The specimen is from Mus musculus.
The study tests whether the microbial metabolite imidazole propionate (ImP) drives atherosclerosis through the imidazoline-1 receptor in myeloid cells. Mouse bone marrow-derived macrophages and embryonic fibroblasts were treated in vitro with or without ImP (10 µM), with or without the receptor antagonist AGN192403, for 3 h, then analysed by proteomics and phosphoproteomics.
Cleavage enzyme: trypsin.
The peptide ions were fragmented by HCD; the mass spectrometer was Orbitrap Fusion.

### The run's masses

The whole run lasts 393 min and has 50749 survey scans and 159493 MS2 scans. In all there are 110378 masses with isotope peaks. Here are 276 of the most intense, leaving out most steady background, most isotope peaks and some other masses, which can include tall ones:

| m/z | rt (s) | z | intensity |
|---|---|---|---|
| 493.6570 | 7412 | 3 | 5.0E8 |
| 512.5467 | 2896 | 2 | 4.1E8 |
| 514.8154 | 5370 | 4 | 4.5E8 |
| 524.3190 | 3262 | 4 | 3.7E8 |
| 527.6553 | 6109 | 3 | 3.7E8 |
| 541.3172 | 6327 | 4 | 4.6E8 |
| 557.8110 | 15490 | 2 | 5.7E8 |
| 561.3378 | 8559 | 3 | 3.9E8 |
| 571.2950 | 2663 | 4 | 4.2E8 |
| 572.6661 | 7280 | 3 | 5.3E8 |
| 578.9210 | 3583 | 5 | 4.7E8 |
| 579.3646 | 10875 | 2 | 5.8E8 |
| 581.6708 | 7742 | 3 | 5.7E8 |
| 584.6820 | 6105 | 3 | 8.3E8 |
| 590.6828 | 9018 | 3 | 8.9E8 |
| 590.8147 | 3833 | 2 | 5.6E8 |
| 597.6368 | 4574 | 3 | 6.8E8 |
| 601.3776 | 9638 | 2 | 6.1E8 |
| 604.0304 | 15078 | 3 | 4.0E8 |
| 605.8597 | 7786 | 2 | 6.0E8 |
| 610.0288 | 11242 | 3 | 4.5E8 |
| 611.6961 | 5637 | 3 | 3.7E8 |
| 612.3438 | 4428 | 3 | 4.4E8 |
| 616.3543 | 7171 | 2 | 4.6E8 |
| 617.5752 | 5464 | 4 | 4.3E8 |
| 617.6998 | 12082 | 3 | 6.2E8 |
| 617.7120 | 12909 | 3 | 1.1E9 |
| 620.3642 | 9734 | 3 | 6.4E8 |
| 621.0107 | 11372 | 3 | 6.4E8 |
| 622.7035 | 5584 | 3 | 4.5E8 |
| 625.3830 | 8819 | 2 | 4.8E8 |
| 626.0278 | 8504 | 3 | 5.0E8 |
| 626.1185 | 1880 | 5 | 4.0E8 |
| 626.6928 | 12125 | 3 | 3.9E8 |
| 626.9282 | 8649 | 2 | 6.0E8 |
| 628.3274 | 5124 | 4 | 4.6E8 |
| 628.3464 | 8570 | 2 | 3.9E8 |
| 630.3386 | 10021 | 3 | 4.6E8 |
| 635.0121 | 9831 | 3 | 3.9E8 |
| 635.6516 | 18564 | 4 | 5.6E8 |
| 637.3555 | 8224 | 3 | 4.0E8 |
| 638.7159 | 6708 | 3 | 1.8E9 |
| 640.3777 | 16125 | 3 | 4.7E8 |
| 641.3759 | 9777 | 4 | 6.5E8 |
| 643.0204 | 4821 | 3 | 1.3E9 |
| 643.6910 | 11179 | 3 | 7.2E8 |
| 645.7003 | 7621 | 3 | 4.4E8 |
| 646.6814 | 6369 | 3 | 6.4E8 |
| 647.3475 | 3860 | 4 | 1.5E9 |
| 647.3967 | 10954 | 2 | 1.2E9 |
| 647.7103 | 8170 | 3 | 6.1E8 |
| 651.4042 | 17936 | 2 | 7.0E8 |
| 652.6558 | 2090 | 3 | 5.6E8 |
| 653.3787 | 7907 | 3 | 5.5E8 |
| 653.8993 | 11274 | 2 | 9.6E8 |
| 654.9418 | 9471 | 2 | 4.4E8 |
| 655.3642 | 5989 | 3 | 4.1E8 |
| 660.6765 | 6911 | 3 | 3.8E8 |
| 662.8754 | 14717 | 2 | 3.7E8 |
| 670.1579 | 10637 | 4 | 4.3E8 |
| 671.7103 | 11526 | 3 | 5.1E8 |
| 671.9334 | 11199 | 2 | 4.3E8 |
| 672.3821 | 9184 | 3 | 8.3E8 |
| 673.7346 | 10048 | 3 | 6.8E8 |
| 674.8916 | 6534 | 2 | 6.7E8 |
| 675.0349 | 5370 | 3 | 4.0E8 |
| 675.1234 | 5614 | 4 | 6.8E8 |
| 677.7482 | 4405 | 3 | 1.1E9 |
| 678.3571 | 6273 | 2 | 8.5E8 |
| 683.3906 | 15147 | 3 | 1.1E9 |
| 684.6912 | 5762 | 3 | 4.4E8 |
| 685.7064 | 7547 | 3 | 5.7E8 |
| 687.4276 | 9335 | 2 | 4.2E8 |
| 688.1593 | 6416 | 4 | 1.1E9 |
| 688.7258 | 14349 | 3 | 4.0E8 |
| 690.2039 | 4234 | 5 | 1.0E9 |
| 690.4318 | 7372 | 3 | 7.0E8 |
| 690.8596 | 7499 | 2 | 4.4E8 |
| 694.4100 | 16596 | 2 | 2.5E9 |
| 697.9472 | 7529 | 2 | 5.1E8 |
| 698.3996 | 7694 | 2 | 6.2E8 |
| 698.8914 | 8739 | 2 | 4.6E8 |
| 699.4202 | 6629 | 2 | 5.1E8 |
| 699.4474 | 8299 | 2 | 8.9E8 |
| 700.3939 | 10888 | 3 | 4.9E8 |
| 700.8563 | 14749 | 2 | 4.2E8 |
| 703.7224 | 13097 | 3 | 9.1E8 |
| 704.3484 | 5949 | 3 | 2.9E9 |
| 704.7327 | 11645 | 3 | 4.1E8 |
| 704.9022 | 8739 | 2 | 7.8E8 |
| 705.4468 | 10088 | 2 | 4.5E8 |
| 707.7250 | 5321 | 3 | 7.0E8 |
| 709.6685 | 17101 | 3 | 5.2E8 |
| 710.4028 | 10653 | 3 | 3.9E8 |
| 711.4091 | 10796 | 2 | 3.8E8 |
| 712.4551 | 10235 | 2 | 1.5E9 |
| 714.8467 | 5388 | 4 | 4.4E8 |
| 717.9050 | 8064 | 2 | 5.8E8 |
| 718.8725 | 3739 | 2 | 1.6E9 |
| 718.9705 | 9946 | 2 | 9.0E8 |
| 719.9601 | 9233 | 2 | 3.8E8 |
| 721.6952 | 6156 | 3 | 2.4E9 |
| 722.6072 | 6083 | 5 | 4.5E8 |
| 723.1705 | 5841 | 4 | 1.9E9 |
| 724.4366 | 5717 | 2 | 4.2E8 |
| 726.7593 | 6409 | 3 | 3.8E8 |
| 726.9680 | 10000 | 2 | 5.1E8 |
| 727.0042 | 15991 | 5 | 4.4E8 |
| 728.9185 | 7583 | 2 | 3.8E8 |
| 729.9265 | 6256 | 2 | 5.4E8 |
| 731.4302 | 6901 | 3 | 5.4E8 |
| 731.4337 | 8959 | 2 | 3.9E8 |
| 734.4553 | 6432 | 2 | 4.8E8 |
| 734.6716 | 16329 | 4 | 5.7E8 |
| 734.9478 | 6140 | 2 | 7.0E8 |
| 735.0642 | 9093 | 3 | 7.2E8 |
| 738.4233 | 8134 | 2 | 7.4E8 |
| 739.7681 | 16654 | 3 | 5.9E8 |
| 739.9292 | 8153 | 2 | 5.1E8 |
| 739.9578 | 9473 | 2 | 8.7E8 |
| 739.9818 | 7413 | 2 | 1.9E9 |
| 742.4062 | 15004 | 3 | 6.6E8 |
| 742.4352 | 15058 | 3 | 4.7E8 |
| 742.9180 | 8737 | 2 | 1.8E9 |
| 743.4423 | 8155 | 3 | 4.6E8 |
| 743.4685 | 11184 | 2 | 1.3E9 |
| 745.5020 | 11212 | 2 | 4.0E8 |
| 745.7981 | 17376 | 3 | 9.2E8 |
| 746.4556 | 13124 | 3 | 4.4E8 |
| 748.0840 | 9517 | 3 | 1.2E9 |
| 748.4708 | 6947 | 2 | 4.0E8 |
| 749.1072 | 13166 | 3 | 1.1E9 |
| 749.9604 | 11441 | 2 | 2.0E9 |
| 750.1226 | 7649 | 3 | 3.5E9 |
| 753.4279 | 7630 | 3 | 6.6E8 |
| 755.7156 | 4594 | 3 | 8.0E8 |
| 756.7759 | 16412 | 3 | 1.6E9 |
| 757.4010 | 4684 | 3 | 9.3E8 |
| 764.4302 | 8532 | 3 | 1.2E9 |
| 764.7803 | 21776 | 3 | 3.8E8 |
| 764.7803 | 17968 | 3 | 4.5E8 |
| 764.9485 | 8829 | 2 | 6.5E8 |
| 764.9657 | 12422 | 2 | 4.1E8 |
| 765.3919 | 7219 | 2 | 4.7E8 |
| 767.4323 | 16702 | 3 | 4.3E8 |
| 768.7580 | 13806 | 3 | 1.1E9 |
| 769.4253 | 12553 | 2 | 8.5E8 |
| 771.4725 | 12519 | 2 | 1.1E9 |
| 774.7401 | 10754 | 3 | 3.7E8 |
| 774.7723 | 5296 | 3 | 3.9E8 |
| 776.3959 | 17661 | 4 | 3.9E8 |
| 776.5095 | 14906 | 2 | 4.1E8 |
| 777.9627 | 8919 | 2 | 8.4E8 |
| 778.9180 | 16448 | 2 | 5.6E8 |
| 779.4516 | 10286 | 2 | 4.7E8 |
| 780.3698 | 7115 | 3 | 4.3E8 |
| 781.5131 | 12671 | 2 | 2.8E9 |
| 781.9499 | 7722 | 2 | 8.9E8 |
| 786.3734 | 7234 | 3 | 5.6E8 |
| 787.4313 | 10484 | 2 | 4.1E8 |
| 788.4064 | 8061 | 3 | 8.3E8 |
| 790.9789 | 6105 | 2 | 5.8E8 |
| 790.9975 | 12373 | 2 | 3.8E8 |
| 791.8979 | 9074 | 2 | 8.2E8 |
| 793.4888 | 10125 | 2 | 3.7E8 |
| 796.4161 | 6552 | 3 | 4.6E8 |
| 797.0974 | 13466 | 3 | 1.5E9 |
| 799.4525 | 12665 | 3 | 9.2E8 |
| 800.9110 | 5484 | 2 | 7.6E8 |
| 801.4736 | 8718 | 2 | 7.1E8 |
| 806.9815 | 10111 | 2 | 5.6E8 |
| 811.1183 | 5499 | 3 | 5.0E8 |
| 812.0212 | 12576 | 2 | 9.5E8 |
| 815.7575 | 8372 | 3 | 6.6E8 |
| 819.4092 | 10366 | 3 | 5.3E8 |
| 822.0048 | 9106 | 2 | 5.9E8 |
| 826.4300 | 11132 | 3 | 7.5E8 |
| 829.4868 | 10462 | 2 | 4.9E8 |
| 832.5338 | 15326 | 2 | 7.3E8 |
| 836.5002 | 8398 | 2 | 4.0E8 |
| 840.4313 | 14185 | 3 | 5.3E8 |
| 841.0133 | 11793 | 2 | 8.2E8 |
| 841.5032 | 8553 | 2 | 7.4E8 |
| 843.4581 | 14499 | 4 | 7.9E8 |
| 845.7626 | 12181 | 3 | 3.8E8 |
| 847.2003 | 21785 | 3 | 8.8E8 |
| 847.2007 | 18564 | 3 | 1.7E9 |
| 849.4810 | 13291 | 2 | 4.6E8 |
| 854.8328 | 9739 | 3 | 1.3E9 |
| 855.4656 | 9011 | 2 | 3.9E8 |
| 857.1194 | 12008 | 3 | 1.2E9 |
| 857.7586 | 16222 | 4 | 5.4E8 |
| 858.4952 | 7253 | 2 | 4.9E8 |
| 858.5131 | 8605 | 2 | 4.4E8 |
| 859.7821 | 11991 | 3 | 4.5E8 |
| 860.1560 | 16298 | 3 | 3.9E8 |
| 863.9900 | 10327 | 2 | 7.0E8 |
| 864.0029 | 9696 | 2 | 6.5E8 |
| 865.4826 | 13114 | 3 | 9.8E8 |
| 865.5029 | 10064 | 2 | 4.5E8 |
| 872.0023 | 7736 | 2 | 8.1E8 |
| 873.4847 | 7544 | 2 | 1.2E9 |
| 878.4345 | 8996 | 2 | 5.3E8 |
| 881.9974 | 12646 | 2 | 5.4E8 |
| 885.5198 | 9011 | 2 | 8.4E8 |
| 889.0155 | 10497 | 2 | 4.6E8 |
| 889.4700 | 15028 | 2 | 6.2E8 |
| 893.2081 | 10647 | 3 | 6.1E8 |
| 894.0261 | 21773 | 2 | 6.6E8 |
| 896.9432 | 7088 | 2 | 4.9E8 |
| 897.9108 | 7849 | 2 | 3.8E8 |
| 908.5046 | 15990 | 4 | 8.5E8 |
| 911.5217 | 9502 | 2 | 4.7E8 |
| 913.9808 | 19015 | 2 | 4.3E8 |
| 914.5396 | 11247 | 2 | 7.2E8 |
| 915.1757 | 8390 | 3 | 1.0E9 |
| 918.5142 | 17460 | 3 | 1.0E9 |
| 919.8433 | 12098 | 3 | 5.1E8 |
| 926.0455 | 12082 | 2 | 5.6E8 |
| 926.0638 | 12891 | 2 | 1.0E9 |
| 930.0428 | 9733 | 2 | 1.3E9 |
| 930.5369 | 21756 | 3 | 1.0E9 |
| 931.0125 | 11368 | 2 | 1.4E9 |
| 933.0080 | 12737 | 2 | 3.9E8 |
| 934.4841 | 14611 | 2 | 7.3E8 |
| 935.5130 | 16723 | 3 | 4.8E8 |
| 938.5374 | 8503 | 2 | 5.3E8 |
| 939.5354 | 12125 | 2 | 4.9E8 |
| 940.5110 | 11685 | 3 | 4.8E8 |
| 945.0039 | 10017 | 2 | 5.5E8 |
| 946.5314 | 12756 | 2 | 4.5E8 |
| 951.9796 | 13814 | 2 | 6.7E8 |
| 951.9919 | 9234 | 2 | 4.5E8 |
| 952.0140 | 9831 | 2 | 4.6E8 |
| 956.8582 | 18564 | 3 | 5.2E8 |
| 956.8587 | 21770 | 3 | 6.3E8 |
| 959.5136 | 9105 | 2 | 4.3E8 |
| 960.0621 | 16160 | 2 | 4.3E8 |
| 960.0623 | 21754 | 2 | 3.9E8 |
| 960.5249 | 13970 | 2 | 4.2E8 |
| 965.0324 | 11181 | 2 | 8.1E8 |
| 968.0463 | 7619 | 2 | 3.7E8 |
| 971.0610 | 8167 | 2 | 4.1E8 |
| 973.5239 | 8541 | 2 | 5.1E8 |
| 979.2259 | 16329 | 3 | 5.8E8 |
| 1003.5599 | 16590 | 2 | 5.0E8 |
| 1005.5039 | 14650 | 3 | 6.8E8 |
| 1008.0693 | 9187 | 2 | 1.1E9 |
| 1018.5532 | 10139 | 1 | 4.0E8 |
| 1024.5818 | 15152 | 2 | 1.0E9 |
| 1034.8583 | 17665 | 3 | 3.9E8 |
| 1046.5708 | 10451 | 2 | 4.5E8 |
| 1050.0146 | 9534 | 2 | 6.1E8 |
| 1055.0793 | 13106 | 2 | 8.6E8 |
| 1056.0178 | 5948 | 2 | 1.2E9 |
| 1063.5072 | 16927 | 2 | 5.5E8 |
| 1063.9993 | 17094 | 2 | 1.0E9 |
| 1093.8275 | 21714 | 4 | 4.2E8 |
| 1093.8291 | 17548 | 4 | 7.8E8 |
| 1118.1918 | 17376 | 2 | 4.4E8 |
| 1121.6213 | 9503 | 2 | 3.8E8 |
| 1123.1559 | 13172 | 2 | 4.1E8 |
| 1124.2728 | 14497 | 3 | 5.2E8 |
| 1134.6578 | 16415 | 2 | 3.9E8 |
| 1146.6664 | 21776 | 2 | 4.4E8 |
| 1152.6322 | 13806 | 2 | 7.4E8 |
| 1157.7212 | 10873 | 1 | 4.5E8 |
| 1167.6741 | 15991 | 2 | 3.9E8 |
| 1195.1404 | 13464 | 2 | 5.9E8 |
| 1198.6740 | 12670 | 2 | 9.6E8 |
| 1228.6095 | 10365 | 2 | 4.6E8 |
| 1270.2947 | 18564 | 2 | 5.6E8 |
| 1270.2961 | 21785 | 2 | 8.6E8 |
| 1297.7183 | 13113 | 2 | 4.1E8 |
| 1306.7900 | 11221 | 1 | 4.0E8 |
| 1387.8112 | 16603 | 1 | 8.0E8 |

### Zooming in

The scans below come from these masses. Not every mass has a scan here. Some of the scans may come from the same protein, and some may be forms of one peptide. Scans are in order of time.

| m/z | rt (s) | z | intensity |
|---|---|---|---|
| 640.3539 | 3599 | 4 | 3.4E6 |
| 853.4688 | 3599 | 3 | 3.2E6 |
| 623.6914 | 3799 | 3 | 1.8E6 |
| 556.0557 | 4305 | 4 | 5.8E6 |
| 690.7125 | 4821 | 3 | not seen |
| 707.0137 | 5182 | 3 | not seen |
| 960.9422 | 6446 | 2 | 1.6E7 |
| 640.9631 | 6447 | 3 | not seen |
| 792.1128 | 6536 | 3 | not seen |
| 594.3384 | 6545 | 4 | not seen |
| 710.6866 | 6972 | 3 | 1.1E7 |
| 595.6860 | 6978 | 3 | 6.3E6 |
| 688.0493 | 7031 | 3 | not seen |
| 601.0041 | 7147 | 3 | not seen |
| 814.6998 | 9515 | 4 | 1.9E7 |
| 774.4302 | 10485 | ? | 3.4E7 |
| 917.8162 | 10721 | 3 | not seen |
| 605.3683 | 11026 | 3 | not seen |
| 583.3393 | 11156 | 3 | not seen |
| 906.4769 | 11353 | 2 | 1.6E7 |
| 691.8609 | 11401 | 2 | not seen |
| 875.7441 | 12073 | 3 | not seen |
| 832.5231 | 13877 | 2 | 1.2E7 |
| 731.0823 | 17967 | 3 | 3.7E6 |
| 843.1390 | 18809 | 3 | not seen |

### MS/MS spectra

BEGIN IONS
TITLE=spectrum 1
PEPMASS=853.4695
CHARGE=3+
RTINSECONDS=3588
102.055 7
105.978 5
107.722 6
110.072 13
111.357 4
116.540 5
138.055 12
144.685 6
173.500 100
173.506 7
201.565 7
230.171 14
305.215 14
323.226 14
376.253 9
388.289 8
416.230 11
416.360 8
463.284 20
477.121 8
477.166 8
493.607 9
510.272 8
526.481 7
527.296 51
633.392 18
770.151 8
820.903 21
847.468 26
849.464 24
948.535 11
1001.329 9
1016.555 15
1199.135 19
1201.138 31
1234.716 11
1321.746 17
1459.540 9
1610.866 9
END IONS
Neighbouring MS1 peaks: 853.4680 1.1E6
Call: [TMTpro]-ASVASEVSTTSSTSK[TMTpro]PPTGR
Assignment confidence: good
What each peak is: 102.06 (imm E) | 305.22 (tag ion) | 376.25 (b1) | 463.28 (b2) | 510.27 (y5-NH3) | 527.30 (y5) | 633.39 (b4) | 847.47 (p-H2O^3+) | 849.46 (b6) | 948.54 (b7) | 1016.56 (b15^2+) | 1234.72 (y9) | 1321.75 (y10) | 1610.87 (y13)

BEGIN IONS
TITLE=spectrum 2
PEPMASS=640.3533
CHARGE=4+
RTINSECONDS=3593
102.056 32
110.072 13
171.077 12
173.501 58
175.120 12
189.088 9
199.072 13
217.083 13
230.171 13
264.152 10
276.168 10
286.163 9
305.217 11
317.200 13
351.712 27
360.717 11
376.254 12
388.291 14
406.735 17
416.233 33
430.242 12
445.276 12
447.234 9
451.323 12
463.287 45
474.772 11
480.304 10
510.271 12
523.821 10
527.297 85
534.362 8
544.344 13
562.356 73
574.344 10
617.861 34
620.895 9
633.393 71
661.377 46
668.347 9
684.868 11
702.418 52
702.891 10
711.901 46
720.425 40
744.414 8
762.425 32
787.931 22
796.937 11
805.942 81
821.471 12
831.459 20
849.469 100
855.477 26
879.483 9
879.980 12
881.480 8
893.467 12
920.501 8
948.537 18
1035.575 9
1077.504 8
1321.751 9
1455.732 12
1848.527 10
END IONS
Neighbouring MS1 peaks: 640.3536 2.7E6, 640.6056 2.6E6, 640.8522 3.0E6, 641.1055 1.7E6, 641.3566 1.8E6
The same neutral mass as scan 1, in a different charge state and at about the same time. Recurring here: scan 1's b1, b2, b4, b6, b7, y5 and y10.
Call: [TMTpro]-ASVASEVSTTSSTSK[TMTpro]PPTGR
Assignment confidence: firm
What each peak is: 102.06 (imm E) | 171.08 (internal ST-H2O) | 175.12 (y1) | 189.09 (internal ST) | 199.07 (internal SE-H2O) | 217.08 (internal SE) | 264.15 (y5^2+) | 305.22 (tag ion) | 376.25 (b1) | 430.24 (y4) | 445.28 (b2-H2O) | 463.29 (b2) | 480.30 (y6^2+) | 510.27 (y5-NH3) | 523.82 (y7^2+) | 527.30 (y5) | 534.36 (a3) | 544.34 (b3-H2O) | 562.36 (b3) | 574.34 (y8^2+) | 617.86 (y9^2+) | 633.39 (b4) | 661.38 (y10^2+) | 702.42 (b5-H2O) | 702.89 (y11-H2O^2+) | 711.90 (y11^2+) | 720.43 (b5) | 762.43 (y12^2+) | 796.94 (y13-H2O^2+) | 805.94 (y13^2+) | 821.47 (a6) | 831.46 (b6-H2O) | 849.47 (b6) | 855.48 (y14^2+) | 948.54 (b7) | 1035.58 (b8) | 1321.75 (y10)

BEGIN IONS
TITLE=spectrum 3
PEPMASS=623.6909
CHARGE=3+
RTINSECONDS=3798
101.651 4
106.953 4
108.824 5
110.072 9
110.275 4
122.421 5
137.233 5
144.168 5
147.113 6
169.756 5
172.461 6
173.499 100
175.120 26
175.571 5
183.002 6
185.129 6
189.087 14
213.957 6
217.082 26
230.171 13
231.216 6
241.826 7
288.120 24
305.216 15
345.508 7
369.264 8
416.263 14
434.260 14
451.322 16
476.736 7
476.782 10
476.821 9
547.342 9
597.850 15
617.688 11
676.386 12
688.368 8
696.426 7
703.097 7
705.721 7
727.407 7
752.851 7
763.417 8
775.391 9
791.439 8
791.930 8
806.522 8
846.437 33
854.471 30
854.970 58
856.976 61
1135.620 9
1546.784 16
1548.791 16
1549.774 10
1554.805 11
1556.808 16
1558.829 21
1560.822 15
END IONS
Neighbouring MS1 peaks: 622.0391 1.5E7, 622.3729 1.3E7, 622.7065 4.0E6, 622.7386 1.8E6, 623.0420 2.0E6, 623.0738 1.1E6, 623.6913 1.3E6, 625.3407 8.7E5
Call: [TMTpro]-ELESEK[TMTpro]EQLR
Assignment confidence: good
What each peak is: 175.12 (y1) | 305.22 (tag ion) | 416.26 (y3) | 434.26 (b1) | 547.34 (b2) | 617.69 (p-H2O^3+) | 676.39 (b3) | 727.41 (b7^2+) | 763.42 (b4) | 791.44 (b8^2+)

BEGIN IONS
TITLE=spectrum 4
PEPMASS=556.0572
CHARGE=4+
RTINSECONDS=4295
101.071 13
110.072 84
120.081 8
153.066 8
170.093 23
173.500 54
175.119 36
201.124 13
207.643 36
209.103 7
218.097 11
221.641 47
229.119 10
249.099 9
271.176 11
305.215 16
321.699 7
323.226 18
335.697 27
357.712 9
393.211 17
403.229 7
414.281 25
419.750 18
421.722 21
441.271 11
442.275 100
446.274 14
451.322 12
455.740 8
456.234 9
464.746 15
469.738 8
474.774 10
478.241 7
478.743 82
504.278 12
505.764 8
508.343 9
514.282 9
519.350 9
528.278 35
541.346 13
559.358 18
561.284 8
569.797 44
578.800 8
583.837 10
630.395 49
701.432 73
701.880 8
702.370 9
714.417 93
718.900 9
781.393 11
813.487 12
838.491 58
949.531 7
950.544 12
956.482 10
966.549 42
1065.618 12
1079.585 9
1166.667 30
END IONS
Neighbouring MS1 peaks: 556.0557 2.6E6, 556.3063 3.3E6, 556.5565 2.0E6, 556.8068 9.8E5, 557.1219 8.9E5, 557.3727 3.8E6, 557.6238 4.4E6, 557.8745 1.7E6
Call: [TMTpro]-HVEDGNVTVQHAALSALR
Assignment confidence: firm
What each peak is: 101.07 (imm Q) | 110.07 (imm H) | 175.12 (y1) | 201.12 (internal VT) | 209.10 (internal HA) | 221.64 (b1^2+) | 229.12 (internal VE) | 271.18 (b2^2+) | 305.22 (tag ion) | 335.70 (b3^2+) | 393.21 (b4^2+) | 414.28 (a1) | 419.75 (y8^2+) | 421.72 (b5^2+) | 442.28 (b1) | 446.27 (y4) | 469.74 (b6-H2O^2+) | 474.77 (y9-H2O^2+) | 478.74 (b6^2+) | 528.28 (b7^2+) | 541.35 (b2) | 559.36 (y5) | 569.80 (b8-H2O^2+) | 578.80 (b8^2+) | 583.84 (y11^2+) | 630.40 (y6) | 701.43 (y7) | 718.90 (y14^2+) | 838.49 (y8) | 949.53 (y9-NH3) | 956.48 (b6) | 966.55 (y9) | 1065.62 (y10) | 1166.67 (y11)

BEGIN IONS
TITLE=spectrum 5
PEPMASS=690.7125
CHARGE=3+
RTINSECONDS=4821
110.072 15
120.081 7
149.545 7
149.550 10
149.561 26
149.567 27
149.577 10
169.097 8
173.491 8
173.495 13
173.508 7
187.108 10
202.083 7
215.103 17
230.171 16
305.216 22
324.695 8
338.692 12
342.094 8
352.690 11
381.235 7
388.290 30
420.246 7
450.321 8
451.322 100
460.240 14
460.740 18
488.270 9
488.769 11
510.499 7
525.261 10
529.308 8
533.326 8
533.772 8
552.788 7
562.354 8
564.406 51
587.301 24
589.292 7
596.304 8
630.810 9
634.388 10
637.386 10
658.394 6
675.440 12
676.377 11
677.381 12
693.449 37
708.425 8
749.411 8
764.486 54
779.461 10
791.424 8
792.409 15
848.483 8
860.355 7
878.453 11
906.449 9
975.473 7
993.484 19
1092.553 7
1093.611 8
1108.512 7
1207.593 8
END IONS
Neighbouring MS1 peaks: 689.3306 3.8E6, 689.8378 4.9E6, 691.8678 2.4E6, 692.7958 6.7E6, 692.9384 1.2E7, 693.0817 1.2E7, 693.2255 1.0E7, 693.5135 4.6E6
Call: VDSNK[TMTpro]EDDVAELK[TMTpro]
Assignment confidence: firm
What each peak is: 187.11 (a2) | 215.10 (b2) | 305.22 (tag ion) | 451.32 (y1) | 564.41 (y2) | 634.39 (internal SNK[TMTpro]) | 675.44 (y3-H2O) | 677.38 (internal K[TMTpro]ED) | 693.45 (y3) | 749.41 (internal DSNK[TMTpro]) | 764.49 (y4) | 791.42 (internal NK[TMTpro]ED) | 792.41 (internal K[TMTpro]EDD) | 848.48 (b5) | 1092.55 (b7) | 1093.61 (y7)

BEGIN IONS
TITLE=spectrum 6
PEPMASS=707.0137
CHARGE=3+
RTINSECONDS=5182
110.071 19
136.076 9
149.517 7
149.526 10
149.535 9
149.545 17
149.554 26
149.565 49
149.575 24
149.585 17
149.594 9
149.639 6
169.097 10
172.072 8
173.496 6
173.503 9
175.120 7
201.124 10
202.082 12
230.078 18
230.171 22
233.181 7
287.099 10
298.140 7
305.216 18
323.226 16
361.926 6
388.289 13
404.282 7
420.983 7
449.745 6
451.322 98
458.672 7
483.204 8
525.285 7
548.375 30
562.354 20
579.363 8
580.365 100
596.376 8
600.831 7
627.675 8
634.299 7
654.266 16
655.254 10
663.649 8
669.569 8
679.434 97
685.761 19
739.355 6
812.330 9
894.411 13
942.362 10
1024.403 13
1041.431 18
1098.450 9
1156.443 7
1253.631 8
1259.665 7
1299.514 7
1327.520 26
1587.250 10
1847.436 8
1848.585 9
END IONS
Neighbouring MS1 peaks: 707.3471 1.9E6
Call: NDGNC[Carbamidomethyl]IHMVDNGIVEK[TMTpro]
Assignment confidence: firm
What each peak is: 110.07 (imm H) | 172.07 (internal GN) | 202.08 (a2) | 230.08 (b2) | 287.10 (b3) | 305.22 (tag ion) | 451.32 (y1) | 483.20 (internal HMVD) | 562.35 (y2-H2O) | 580.37 (y2) | 655.25 (b12-H2O^2+) | 679.43 (y3) | 942.36 (b8) | 1024.40 (b9-NH3) | 1041.43 (b9) | 1327.52 (b12)

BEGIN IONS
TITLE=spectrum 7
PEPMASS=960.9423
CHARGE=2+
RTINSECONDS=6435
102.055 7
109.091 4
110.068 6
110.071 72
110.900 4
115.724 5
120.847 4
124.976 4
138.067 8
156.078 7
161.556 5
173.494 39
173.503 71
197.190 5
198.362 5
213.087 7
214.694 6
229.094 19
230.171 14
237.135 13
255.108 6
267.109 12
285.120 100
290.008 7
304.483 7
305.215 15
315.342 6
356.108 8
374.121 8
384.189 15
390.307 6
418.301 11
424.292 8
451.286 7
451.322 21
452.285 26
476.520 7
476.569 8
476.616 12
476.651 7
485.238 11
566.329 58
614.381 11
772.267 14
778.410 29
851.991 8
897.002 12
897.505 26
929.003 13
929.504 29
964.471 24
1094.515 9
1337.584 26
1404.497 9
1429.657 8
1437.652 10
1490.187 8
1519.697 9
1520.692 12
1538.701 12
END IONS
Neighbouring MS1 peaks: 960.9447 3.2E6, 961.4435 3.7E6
Call: [TMTpro]-FNPDGEEEDVTVHE
Assignment confidence: firm
What each peak is: 102.06 (imm E) | 110.07 (imm H) | 213.09 (internal PD) | 237.14 (internal VH) | 267.11 (y2-H2O) | 285.12 (y2) | 305.22 (tag ion) | 356.11 (internal EED-H2O) | 374.12 (internal EED) | 384.19 (y3) | 424.29 (a1) | 452.29 (b1) | 485.24 (y4) | 566.33 (b2) | 778.41 (b4) | 964.47 (b6) | 1337.58 (b9) | 1519.70 (b11-H2O) | 1520.69 (b11-NH3)

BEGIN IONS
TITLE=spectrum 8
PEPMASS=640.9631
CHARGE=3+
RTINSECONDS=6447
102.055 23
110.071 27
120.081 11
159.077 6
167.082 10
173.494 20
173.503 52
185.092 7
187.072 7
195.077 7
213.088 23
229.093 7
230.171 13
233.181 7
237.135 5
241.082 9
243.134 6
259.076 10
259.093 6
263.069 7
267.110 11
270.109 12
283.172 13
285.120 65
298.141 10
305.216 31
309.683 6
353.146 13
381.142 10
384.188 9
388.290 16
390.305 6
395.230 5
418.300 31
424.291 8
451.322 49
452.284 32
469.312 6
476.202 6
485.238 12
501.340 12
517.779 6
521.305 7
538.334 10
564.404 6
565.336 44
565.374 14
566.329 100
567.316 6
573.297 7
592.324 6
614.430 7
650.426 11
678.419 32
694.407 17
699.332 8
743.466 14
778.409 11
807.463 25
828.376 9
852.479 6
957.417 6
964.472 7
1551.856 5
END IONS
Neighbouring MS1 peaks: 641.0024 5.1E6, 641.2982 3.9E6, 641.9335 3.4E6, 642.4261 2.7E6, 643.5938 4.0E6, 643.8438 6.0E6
Same neutral mass as scan 7, in a different charge state and at about the same time. The peaks in common include that scan's b1, b2, b4, b6, y2, y3 and y4.
Call: [TMTpro]-FNPDGEEEDVTVHE
Assignment confidence: firm
What each peak is: 102.06 (imm E) | 110.07 (imm H) | 120.08 (imm F) | 267.11 (y2-H2O) | 270.11 (internal PDG) | 285.12 (y2) | 305.22 (tag ion) | 384.19 (y3) | 424.29 (a1) | 452.28 (b1) | 485.24 (y4) | 538.33 (a2) | 566.33 (b2) | 699.33 (y6) | 778.41 (b4) | 828.38 (y7) | 957.42 (y8) | 964.47 (b6)
Likely interfering peptide: [TMTpro]-LM[Oxidation]IEM[Oxidation]DGTENK[TMTpro], charge 3, m/z 641.00; its peaks: 451.32 (y1) | 565.34 (b2) | 678.42 (b3) | 694.41 (y3) | 807.46 (b4) | 852.48 (y5)

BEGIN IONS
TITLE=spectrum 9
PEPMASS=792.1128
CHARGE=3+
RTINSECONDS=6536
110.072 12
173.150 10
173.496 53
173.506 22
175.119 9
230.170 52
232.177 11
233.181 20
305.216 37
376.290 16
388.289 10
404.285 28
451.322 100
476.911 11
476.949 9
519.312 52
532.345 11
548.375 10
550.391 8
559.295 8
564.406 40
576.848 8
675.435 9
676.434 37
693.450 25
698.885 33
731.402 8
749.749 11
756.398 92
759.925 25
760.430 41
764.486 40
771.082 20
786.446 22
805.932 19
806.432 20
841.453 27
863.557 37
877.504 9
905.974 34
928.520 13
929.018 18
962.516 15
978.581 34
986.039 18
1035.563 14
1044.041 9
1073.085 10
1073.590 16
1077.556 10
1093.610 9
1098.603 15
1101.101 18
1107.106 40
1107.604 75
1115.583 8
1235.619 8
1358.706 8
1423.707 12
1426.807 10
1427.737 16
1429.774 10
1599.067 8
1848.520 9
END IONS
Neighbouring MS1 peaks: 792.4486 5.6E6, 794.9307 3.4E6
Compared with scan 5, this peptide measures about 304.20 Da heavier. The peaks in common include that scan's y1, y2, y3, y4 and y7. Moved by the same mass: scan 5's b2 to 519.31.
Call: [TMTpro]-VDSNK[TMTpro]EDDVAELK[TMTpro]
Assignment confidence: firm
What each peak is: 305.22 (tag ion) | 376.29 (a1) | 404.29 (b1) | 451.32 (y1) | 519.31 (b2) | 564.41 (y2) | 576.85 (b5^2+) | 675.44 (y3-H2O) | 693.45 (y3) | 698.89 (b7^2+) | 756.40 (b8^2+) | 764.49 (y4) | 786.45 (p-NH3^3+) | 805.93 (b9^2+) | 806.43 (b9^2+ isotope) | 841.45 (b10^2+) | 863.56 (y5) | 905.97 (b11^2+) | 928.52 (y11^2+) | 929.02 (y11^2+ isotope) | 962.52 (b12^2+) | 978.58 (y6) | 986.04 (y12^2+) | 1093.61 (y7)

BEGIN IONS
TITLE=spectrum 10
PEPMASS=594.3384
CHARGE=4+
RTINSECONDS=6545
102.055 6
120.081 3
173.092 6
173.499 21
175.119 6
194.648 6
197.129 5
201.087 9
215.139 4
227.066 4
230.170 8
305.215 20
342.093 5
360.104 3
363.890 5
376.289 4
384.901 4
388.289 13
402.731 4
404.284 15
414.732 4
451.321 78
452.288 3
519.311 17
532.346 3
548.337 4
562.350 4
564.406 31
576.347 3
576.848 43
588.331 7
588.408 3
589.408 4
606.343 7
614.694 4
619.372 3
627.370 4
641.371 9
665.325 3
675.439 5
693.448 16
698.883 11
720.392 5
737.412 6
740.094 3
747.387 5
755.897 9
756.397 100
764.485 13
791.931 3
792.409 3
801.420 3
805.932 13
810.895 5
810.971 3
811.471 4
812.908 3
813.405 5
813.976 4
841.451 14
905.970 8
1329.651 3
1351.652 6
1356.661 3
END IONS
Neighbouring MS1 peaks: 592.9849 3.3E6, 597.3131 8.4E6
Same neutral mass as scan 9, at another charge and at about the same time. The peaks in common include scan 9's b8^2+, b9^2+, b10^2+, b11^2+, y1, y2, y3 and y4.
Call: [TMTpro]-VDSNK[TMTpro]EDDVAELK[TMTpro]
Assignment confidence: firm
What each peak is: 102.06 (imm E) | 173.09 (internal AE-CO) | 201.09 (internal AE) | 305.22 (tag ion) | 342.09 (internal EDD-H2O) | 360.10 (internal EDD) | 376.29 (a1) | 404.28 (b1) | 451.32 (y1) | 519.31 (b2) | 562.35 (internal K[TMTpro]E) | 564.41 (y2) | 576.85 (b5^2+) | 588.33 (b3-H2O) | 606.34 (b3) | 641.37 (b6^2+) | 675.44 (y3-H2O) | 693.45 (y3) | 698.88 (b7^2+) | 720.39 (b4) | 747.39 (b8-H2O^2+) | 756.40 (b8^2+) | 764.49 (y4) | 792.41 (internal K[TMTpro]EDD) | 805.93 (b9^2+) | 841.45 (b10^2+) | 905.97 (b11^2+)

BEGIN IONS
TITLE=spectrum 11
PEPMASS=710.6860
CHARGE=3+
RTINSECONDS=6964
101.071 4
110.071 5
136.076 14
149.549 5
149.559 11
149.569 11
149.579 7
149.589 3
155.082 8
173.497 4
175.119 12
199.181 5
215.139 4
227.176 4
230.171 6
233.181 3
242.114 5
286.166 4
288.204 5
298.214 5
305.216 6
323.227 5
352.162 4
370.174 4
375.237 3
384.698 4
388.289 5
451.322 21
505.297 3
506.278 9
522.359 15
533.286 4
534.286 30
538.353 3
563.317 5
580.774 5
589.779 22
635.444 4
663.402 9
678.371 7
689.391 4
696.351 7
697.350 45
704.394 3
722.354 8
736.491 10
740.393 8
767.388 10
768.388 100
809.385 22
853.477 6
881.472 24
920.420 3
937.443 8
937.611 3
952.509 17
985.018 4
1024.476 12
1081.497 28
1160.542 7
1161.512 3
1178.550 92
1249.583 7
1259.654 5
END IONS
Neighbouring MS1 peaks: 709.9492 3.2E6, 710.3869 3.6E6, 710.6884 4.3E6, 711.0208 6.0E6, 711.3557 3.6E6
Call: [TMTpro]-GGDYALAPGSQSSEMSLR
Assignment confidence: firm
What each peak is: 101.07 (imm Q) | 136.08 (imm Y) | 155.08 (internal PG) | 175.12 (y1) | 242.11 (internal PGS) | 288.20 (y2) | 305.22 (tag ion) | 370.17 (internal PGSQ) | 375.24 (y3) | 506.28 (y4) | 534.29 (b3) | 580.77 (y11-H2O^2+) | 589.78 (y11^2+) | 697.35 (b4) | 722.35 (y6) | 740.39 (a5) | 768.39 (b5) | 809.39 (y7) | 853.48 (a6) | 881.47 (b6) | 920.42 (y8-NH3) | 937.44 (y8) | 952.51 (b7) | 1024.48 (y9) | 1081.50 (y10) | 1160.54 (y11-H2O) | 1178.55 (y11) | 1249.58 (y12)

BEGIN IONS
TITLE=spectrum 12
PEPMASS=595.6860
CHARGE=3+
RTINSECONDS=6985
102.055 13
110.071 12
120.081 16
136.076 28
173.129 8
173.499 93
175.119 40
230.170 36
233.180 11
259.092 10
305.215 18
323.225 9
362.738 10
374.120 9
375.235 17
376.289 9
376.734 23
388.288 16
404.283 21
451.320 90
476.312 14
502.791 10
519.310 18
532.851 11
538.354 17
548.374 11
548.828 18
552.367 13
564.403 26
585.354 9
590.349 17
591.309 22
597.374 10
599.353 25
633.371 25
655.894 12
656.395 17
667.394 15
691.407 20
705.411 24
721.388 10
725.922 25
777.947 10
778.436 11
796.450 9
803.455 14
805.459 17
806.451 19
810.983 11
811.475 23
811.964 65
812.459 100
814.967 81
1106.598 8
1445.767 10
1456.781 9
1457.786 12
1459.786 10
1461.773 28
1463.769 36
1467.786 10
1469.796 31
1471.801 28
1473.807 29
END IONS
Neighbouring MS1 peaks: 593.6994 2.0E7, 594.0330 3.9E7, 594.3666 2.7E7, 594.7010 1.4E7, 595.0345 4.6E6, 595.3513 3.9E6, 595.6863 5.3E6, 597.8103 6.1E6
Call: [TMTpro]-VDK[TMTpro]LESELSR picked at isotope +1
Assignment confidence: firm
What each peak is: 102.06 (imm E) | 175.12 (y1) | 305.22 (tag ion) | 375.24 (y3) | 376.29 (a1) | 404.28 (b1) | 476.31 (b3^2+) | 519.31 (b2) | 532.85 (b4^2+) | 591.31 (y5) | 597.37 (b5^2+) | 633.37 (y8^2+) | 705.41 (b7^2+)

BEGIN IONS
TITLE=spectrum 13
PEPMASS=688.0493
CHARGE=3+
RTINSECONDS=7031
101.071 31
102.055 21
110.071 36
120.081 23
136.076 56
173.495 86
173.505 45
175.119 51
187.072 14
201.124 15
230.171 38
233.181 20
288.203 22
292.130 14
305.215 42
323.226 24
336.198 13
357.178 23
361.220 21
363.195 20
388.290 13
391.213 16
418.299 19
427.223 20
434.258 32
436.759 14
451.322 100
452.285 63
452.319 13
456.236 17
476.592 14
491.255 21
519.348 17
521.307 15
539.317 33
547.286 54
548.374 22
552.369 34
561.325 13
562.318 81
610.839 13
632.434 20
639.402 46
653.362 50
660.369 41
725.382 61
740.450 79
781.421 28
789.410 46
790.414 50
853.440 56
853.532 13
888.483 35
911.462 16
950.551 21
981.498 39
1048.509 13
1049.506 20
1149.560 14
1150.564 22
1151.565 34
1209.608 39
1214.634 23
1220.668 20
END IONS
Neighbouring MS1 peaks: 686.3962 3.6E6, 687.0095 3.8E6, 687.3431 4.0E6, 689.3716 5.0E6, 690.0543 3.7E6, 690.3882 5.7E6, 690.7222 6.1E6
Call: [TMTpro]-EQYQQLDITSTK[TMTpro]
Assignment confidence: firm
What each peak is: 101.07 (imm Q) | 102.06 (imm E) | 136.08 (imm Y) | 305.22 (tag ion) | 357.18 (internal QLD) | 434.26 (b1) | 451.32 (y1) | 552.37 (y2) | 562.32 (b2) | 639.40 (y3) | 725.38 (b3) | 740.45 (y4) | 853.44 (b4) | 853.53 (y5) | 950.55 (y6-H2O) | 981.50 (b5) | 1209.61 (b7)
Likely interfering peptide: [TMTpro]-FSNQETC[Carbamidomethyl]VEIGESVR, charge 3, m/z 687.01; its peaks: 175.12 (y1) | 361.22 (y3) | 539.32 (b2) | 547.29 (y5) | 653.36 (b3) | 660.37 (y6) | 781.42 (b4) | 789.41 (y7) | 888.48 (y8) | 1048.51 (y9) | 1149.56 (y10)

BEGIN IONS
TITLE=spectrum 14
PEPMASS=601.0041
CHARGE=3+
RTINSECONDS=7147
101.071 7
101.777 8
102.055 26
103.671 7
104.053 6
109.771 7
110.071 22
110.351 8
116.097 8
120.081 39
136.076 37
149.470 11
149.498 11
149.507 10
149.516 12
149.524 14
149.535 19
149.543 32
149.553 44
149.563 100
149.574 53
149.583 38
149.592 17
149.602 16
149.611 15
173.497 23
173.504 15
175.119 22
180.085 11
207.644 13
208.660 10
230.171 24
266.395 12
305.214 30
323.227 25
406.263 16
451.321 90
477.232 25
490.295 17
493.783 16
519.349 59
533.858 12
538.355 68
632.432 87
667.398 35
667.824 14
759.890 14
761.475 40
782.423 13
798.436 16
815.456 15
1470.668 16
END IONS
Call: [TMTpro]-TLLEQNMESK[TMTpro]
Assignment confidence: firm
What each peak is: 101.07 (imm Q) | 102.06 (imm E) | 104.05 (imm M) | 305.21 (tag ion) | 406.26 (b1) | 451.32 (y1) | 519.35 (b2) | 538.36 (y2) | 632.43 (b3) | 667.40 (y3) | 761.48 (b4) | 798.44 (y4)

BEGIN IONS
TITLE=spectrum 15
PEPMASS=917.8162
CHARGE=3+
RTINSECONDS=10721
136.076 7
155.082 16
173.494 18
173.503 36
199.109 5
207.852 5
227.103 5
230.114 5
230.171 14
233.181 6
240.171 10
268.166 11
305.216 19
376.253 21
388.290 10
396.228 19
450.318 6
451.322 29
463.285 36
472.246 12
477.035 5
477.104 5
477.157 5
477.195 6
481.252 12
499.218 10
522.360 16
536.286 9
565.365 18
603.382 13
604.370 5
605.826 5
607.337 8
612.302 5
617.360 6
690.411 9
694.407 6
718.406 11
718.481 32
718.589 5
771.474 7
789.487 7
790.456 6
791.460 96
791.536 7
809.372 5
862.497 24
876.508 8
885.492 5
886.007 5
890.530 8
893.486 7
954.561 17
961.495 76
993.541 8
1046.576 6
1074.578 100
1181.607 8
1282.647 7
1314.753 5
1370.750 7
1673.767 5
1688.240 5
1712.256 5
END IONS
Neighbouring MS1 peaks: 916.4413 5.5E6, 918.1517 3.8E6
Call: [TMTpro]-ASPGTQDLPGIQTGMMAPENK[TMTpro]
Assignment confidence: firm
What each peak is: 155.08 (internal PG) | 199.11 (internal PE-CO) | 227.10 (internal PE) | 230.11 (internal TQ) | 268.17 (internal LPG) | 305.22 (tag ion) | 376.25 (b1) | 396.23 (internal PGIQ) | 451.32 (y1) | 463.29 (b2) | 499.22 (internal PGTQD) | 565.37 (y2) | 612.30 (internal PGTQDL) | 617.36 (b4) | 690.41 (a5) | 694.41 (y3) | 718.41 (b5) | 791.46 (y4) | 862.50 (y5) | 961.50 (b7) | 993.54 (y6) | 1074.58 (b8) | 1181.61 (y8) | 1282.65 (y9)

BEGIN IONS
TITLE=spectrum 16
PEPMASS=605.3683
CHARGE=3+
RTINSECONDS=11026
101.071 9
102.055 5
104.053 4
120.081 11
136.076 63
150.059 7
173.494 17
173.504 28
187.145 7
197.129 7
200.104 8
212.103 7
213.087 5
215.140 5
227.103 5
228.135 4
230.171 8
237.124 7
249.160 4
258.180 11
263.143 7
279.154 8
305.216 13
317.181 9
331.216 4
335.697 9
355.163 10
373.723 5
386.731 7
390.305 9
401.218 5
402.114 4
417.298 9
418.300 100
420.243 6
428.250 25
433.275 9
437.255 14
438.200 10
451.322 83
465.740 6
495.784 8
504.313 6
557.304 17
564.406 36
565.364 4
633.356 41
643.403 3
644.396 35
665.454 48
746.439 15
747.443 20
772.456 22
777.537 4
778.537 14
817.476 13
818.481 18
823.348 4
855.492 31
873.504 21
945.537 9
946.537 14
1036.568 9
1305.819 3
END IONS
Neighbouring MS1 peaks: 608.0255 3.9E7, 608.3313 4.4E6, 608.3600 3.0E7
Call: [TMTpro]-IPEQTYITLK[TMTpro]
Assignment confidence: firm
What each peak is: 101.07 (imm Q) | 102.06 (imm E) | 136.08 (imm Y) | 187.15 (internal IT-CO) | 197.13 (internal IT-H2O) | 215.14 (internal IT) | 227.10 (internal PE) | 305.22 (tag ion) | 355.16 (internal PEQ) | 390.31 (a1) | 418.30 (b1) | 451.32 (y1) | 564.41 (y2) | 644.40 (b3) | 665.45 (y3) | 772.46 (b4) | 778.54 (y4) | 855.49 (b5-H2O) | 873.50 (b5) | 1036.57 (b6)

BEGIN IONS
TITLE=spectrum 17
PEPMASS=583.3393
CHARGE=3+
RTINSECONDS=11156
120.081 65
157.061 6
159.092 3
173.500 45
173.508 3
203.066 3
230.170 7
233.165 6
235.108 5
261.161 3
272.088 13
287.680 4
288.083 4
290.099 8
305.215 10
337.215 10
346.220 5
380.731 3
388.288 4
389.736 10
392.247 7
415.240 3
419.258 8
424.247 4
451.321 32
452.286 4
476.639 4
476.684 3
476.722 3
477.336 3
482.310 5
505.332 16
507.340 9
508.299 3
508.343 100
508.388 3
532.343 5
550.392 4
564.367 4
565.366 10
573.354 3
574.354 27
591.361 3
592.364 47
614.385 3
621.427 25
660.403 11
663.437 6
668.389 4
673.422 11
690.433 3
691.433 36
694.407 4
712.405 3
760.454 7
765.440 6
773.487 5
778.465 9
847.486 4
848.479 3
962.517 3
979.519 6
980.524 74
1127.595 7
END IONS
Call: [TMTpro]-SLSVSSDFLGK[TMTpro]
Assignment confidence: firm
What each peak is: 120.08 (imm F) | 203.07 (internal SD) | 233.17 (internal FL-CO) | 261.16 (internal FL) | 272.09 (internal SSD-H2O) | 290.10 (internal SSD) | 305.22 (tag ion) | 392.25 (b1) | 451.32 (y1) | 477.34 (a2) | 505.33 (b2) | 508.34 (y2) | 564.37 (a3) | 574.35 (b3-H2O) | 592.36 (b3) | 621.43 (y3) | 663.44 (a4) | 673.42 (b4-H2O) | 691.43 (b4) | 760.45 (b5-H2O) | 778.47 (b5) | 847.49 (b6-H2O) | 962.52 (b7-H2O) | 980.52 (b7) | 1127.60 (b8)

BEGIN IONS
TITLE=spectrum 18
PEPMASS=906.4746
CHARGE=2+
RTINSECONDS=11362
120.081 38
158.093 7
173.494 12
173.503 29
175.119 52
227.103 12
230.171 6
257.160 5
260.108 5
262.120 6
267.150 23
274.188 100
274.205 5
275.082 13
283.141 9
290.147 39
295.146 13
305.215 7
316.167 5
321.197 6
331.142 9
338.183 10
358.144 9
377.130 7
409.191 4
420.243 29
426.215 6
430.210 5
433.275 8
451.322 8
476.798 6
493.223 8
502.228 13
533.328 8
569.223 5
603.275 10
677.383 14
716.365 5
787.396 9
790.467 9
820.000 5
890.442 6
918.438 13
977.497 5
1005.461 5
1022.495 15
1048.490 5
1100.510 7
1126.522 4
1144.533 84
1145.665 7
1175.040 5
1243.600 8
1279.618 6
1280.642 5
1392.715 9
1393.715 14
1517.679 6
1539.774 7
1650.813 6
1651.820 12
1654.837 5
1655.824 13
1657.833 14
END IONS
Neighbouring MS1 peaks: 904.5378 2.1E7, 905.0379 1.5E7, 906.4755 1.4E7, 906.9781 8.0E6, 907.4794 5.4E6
Call: [TMTpro]-DLGSLN[Deamidated]GTFVNDVR
Assignment confidence: speculative
Next best: [TMTpro]-DLGSLNGTFVN[Deamidated]DVR [speculative]
Same sequence; the site is what is uncertain.
What each peak is, taking the likeliest candidate: 120.08 (imm F) | 158.09 (y1-NH3) | 175.12 (y1) | 257.16 (y2-NH3) | 274.19 (y2) | 305.22 (tag ion) | 420.24 (b1) | 533.33 (b2) | 677.38 (b4) | 790.47 (b5) | 890.44 (y8-NH3) | 1005.46 (y9-NH3) | 1022.50 (y9) | 1392.72 (y13) | 1393.72 (y13 isotope)

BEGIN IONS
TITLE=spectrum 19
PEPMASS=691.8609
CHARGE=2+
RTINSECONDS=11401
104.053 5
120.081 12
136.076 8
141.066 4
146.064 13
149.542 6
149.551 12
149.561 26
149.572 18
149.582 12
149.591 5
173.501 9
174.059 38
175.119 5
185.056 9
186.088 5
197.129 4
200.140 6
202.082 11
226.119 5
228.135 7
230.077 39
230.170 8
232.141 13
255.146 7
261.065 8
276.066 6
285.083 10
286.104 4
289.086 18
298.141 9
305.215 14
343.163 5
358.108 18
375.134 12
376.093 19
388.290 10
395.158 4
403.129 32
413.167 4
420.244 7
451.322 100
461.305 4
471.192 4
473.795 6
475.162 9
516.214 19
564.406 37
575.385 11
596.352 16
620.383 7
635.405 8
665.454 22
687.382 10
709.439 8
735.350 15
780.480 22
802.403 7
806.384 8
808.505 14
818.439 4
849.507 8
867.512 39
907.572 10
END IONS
Call: [Acetyl]-MDNLSDTLK[TMTpro]
Assignment confidence: firm
What each peak is: 104.05 (imm M) | 146.06 (a1) | 174.06 (b1) | 200.14 (internal NL-CO) | 202.08 (internal DN-CO) | 228.14 (internal NL) | 230.08 (internal DN) | 289.09 (b2) | 305.22 (tag ion) | 343.16 (internal DNL) | 375.13 (a3) | 403.13 (b3) | 451.32 (y1) | 516.21 (b4) | 564.41 (y2) | 665.45 (y3) | 780.48 (y4) | 849.51 (y5-H2O) | 867.51 (y5)

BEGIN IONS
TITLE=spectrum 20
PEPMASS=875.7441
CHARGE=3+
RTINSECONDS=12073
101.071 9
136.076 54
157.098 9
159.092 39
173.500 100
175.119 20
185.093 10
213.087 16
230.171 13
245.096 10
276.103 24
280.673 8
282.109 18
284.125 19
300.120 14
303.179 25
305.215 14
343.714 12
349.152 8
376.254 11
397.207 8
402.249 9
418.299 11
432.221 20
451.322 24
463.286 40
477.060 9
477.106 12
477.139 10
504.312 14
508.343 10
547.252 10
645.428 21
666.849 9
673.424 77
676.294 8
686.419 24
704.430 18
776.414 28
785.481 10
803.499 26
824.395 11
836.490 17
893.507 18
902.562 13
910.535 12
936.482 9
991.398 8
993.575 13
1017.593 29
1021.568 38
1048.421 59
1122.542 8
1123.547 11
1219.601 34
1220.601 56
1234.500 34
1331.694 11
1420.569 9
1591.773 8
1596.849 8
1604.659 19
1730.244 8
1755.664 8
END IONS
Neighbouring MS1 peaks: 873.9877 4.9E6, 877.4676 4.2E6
Call: [TMTpro]-GTPLYGQPSWWGDAEEDEQR
Assignment confidence: firm
What each peak is: 101.07 (imm Q) | 136.08 (imm Y) | 159.09 (imm W) | 175.12 (y1) | 303.18 (y2) | 305.22 (tag ion) | 349.15 (internal YGQ) | 432.22 (y3) | 463.29 (b2) | 547.25 (y4) | 645.43 (a4) | 673.42 (b4) | 676.29 (y5) | 836.49 (b5) | 893.51 (b6) | 991.40 (y8) | 993.58 (a7) | 1021.57 (b7) | 1048.42 (y9) | 1234.50 (y10) | 1420.57 (y11) | 1604.66 (y13)

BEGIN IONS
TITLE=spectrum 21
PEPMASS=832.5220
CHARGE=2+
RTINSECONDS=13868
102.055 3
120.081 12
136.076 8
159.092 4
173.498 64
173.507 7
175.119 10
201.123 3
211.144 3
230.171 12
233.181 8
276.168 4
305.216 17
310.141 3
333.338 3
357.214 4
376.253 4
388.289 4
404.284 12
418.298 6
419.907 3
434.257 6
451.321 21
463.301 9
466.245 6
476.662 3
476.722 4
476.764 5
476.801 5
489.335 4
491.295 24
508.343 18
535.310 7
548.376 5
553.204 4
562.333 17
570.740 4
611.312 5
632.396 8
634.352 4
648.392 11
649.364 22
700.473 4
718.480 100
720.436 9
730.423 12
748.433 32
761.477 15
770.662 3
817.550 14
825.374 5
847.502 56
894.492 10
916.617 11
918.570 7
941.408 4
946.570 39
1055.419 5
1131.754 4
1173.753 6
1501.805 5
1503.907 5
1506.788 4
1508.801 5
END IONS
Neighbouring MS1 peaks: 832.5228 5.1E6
Call: [TMTpro]-WASVVVPLGK[TMTpro]
Assignment confidence: firm
What each peak is: 159.09 (imm W) | 211.14 (internal PL) | 305.22 (tag ion) | 357.21 (internal ASVV) | 451.32 (y1) | 463.30 (a1) | 491.30 (b1) | 508.34 (y2) | 562.33 (b2) | 649.36 (b3) | 700.47 (y4-H2O) | 718.48 (y4) | 720.44 (a4) | 730.42 (b4-H2O) | 748.43 (b4) | 817.55 (y5) | 847.50 (b5) | 916.62 (y6) | 918.57 (a6) | 946.57 (b6) | 1173.75 (y9)

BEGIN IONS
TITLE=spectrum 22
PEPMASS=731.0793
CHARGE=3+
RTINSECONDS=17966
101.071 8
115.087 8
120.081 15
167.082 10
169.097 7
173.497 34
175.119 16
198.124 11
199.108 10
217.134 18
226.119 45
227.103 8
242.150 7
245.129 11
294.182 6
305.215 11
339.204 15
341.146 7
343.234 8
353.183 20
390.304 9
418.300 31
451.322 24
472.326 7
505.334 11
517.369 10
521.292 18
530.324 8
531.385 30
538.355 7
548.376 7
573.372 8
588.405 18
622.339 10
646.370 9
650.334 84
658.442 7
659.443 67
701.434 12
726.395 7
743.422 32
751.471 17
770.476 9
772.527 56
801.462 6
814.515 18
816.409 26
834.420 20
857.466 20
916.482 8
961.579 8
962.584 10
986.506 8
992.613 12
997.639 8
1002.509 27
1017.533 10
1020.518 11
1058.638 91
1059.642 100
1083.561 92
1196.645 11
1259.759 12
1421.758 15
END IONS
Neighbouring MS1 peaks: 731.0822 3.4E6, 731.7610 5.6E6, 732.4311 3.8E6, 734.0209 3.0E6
Call: [TMTpro]-SEEPSVSLPFLQTALLR
Assignment confidence: firm
What each peak is: 101.07 (imm Q) | 120.08 (imm F) | 175.12 (y1) | 305.22 (tag ion) | 472.33 (y4) | 521.29 (b2) | 573.37 (y5) | 622.34 (a3) | 650.33 (b3) | 701.43 (y6) | 814.52 (y7) | 816.41 (b5-H2O) | 834.42 (b5) | 961.58 (y8) | 962.58 (y8 isotope) | 1002.51 (b7-H2O) | 1020.52 (b7) | 1058.64 (y9) | 1059.64 (y9 isotope)
Likely interfering peptide: [TMTpro]-LIQIPQLPENPPNFLR, charge 3, m/z 731.76; its peaks: 531.39 (b2) | 646.37 (y5) | 659.44 (b3) | 743.42 (y6) | 772.53 (b4) | 857.47 (y7) | 986.51 (y8) | 997.64 (b6) | 1083.56 (y9) | 1196.65 (y10) | 1421.76 (y12)

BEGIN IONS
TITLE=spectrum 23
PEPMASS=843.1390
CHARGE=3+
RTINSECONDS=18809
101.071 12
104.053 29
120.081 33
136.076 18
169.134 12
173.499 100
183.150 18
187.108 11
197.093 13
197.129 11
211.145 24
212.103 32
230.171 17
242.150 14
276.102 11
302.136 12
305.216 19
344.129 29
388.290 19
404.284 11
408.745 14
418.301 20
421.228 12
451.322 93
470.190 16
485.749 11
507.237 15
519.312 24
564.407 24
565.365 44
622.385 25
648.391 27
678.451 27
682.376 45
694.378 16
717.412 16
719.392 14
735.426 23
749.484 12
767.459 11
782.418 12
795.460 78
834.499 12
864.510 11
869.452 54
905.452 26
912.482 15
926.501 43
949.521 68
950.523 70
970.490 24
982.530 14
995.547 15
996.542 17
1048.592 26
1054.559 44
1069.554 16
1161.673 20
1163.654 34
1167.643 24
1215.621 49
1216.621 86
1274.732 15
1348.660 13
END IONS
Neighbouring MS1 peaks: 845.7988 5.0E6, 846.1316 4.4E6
Call: [TMTpro]-EM[Oxidation]IFEVLAPLAENDAIK[TMTpro]
Assignment confidence: good
What each peak is: 104.05 (imm M) | 120.08 (imm F) | 305.22 (tag ion) | 451.32 (y1) | 564.41 (y2) | 694.38 (b3) | 864.51 (y5) | 970.49 (b5) | 1069.55 (b6) | 1274.73 (y9)
Likely interfering peptide: [TMTpro]-VDYIMQLPVPMDAALNK[TMTpro], charge 3, m/z 842.81; its peaks: 519.31 (b2) | 565.37 (y2) | 678.45 (y3) | 682.38 (b3) | 749.48 (y4) | 795.46 (b4) | 926.50 (b5) | 1054.56 (b6) | 1167.64 (b7)

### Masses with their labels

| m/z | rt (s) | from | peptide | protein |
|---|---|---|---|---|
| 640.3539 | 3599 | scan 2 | [TMTpro]-ASVASEVSTTSSTSK[TMTpro]PPTGR | Cep170 |
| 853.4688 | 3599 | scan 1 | [TMTpro]-ASVASEVSTTSSTSK[TMTpro]PPTGR | Cep170 |
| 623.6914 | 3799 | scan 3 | [TMTpro]-ELESEK[TMTpro]EQLR | Ccdc88a |
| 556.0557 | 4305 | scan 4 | [TMTpro]-HVEDGNVTVQHAALSALR | Rap1gds1 |
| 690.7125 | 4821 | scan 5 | VDSNK[TMTpro]EDDVAELK[TMTpro] | Rap1gds1 |
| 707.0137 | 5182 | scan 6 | NDGNC[Carbamidomethyl]IHMVDNGIVEK[TMTpro] | Rap1gds1 |
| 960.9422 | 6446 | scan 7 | [TMTpro]-FNPDGEEEDVTVHE | Cep170 |
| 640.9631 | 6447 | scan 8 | [TMTpro]-FNPDGEEEDVTVHE | Cep170 |
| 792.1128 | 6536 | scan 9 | [TMTpro]-VDSNK[TMTpro]EDDVAELK[TMTpro] | Rap1gds1 |
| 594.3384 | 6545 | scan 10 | [TMTpro]-VDSNK[TMTpro]EDDVAELK[TMTpro] | Rap1gds1 |
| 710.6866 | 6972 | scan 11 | [TMTpro]-GGDYALAPGSQSSEMSLR | H2-D1 (or a close relative) |
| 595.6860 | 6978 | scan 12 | [TMTpro]-VDK[TMTpro]LESELSR picked at isotope +1 | Ccdc88a |
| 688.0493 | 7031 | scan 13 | [TMTpro]-EQYQQLDITSTK[TMTpro] | Ccdc88a |
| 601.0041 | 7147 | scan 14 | [TMTpro]-TLLEQNMESK[TMTpro] | Ccdc88a |
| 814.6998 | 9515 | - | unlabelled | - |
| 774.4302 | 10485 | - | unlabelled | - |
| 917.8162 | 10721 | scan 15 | [TMTpro]-ASPGTQDLPGIQTGMMAPENK[TMTpro] | Cep170 |
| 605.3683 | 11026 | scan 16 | [TMTpro]-IPEQTYITLK[TMTpro] | Cep170 |
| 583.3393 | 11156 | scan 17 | [TMTpro]-SLSVSSDFLGK[TMTpro] | Ccdc88a |
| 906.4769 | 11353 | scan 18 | [TMTpro]-DLGSLN[Deamidated]GTFVNDVR (only a guess) | Cep170 (or a close relative), if the peptide is right |
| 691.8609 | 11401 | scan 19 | [Acetyl]-MDNLSDTLK[TMTpro] | Rap1gds1 |
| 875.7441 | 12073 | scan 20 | [TMTpro]-GTPLYGQPSWWGDAEEDEQR | Cep170 |
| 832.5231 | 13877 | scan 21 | [TMTpro]-WASVVVPLGK[TMTpro] | H2-D1 (or a close relative) |
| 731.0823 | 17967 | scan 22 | [TMTpro]-SEEPSVSLPFLQTALLR | Cep170 |
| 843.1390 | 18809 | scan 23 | [TMTpro]-EM[Oxidation]IFEVLAPLAENDAIK[TMTpro] | Rap1gds1 |

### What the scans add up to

- Scans 1, 2, 7, 8, 15, 16, 20 and 22: 6 peptides of Centrosomal protein of 170 kDa (Cep170, Q6A065). These scans cover residues 73-82, 172-191, 311-331, 443-459, 1112-1131 and 1575-1588 of its 1588 residues. Scan 18 may belong here too.
- Scans 3, 12, 13, 14 and 17: 5 peptides of Girdin (Ccdc88a, Q5SNZ0). These scans cover residues 322-331, 729-738, 1294-1305, 1340-1349 and 1715-1725 of its 1873 residues.
- Scans 4, 5, 6, 9, 10, 19 and 23: 5 peptides of Rap1 GTPase-GDP dissociation stimulator 1 (Rap1gds1, E9Q912). These scans cover residues 1-9, 242-258, 278-290, 346-361 and 369-386 of its 607 residues.
- Scans 11 and 21: 2 peptides of H-2 class I histocompatibility antigen, D-B alpha chain (H2-D1, P01899). These scans cover residues 268-277 and 341-358 of its 362 residues. Each could also come from a close relative.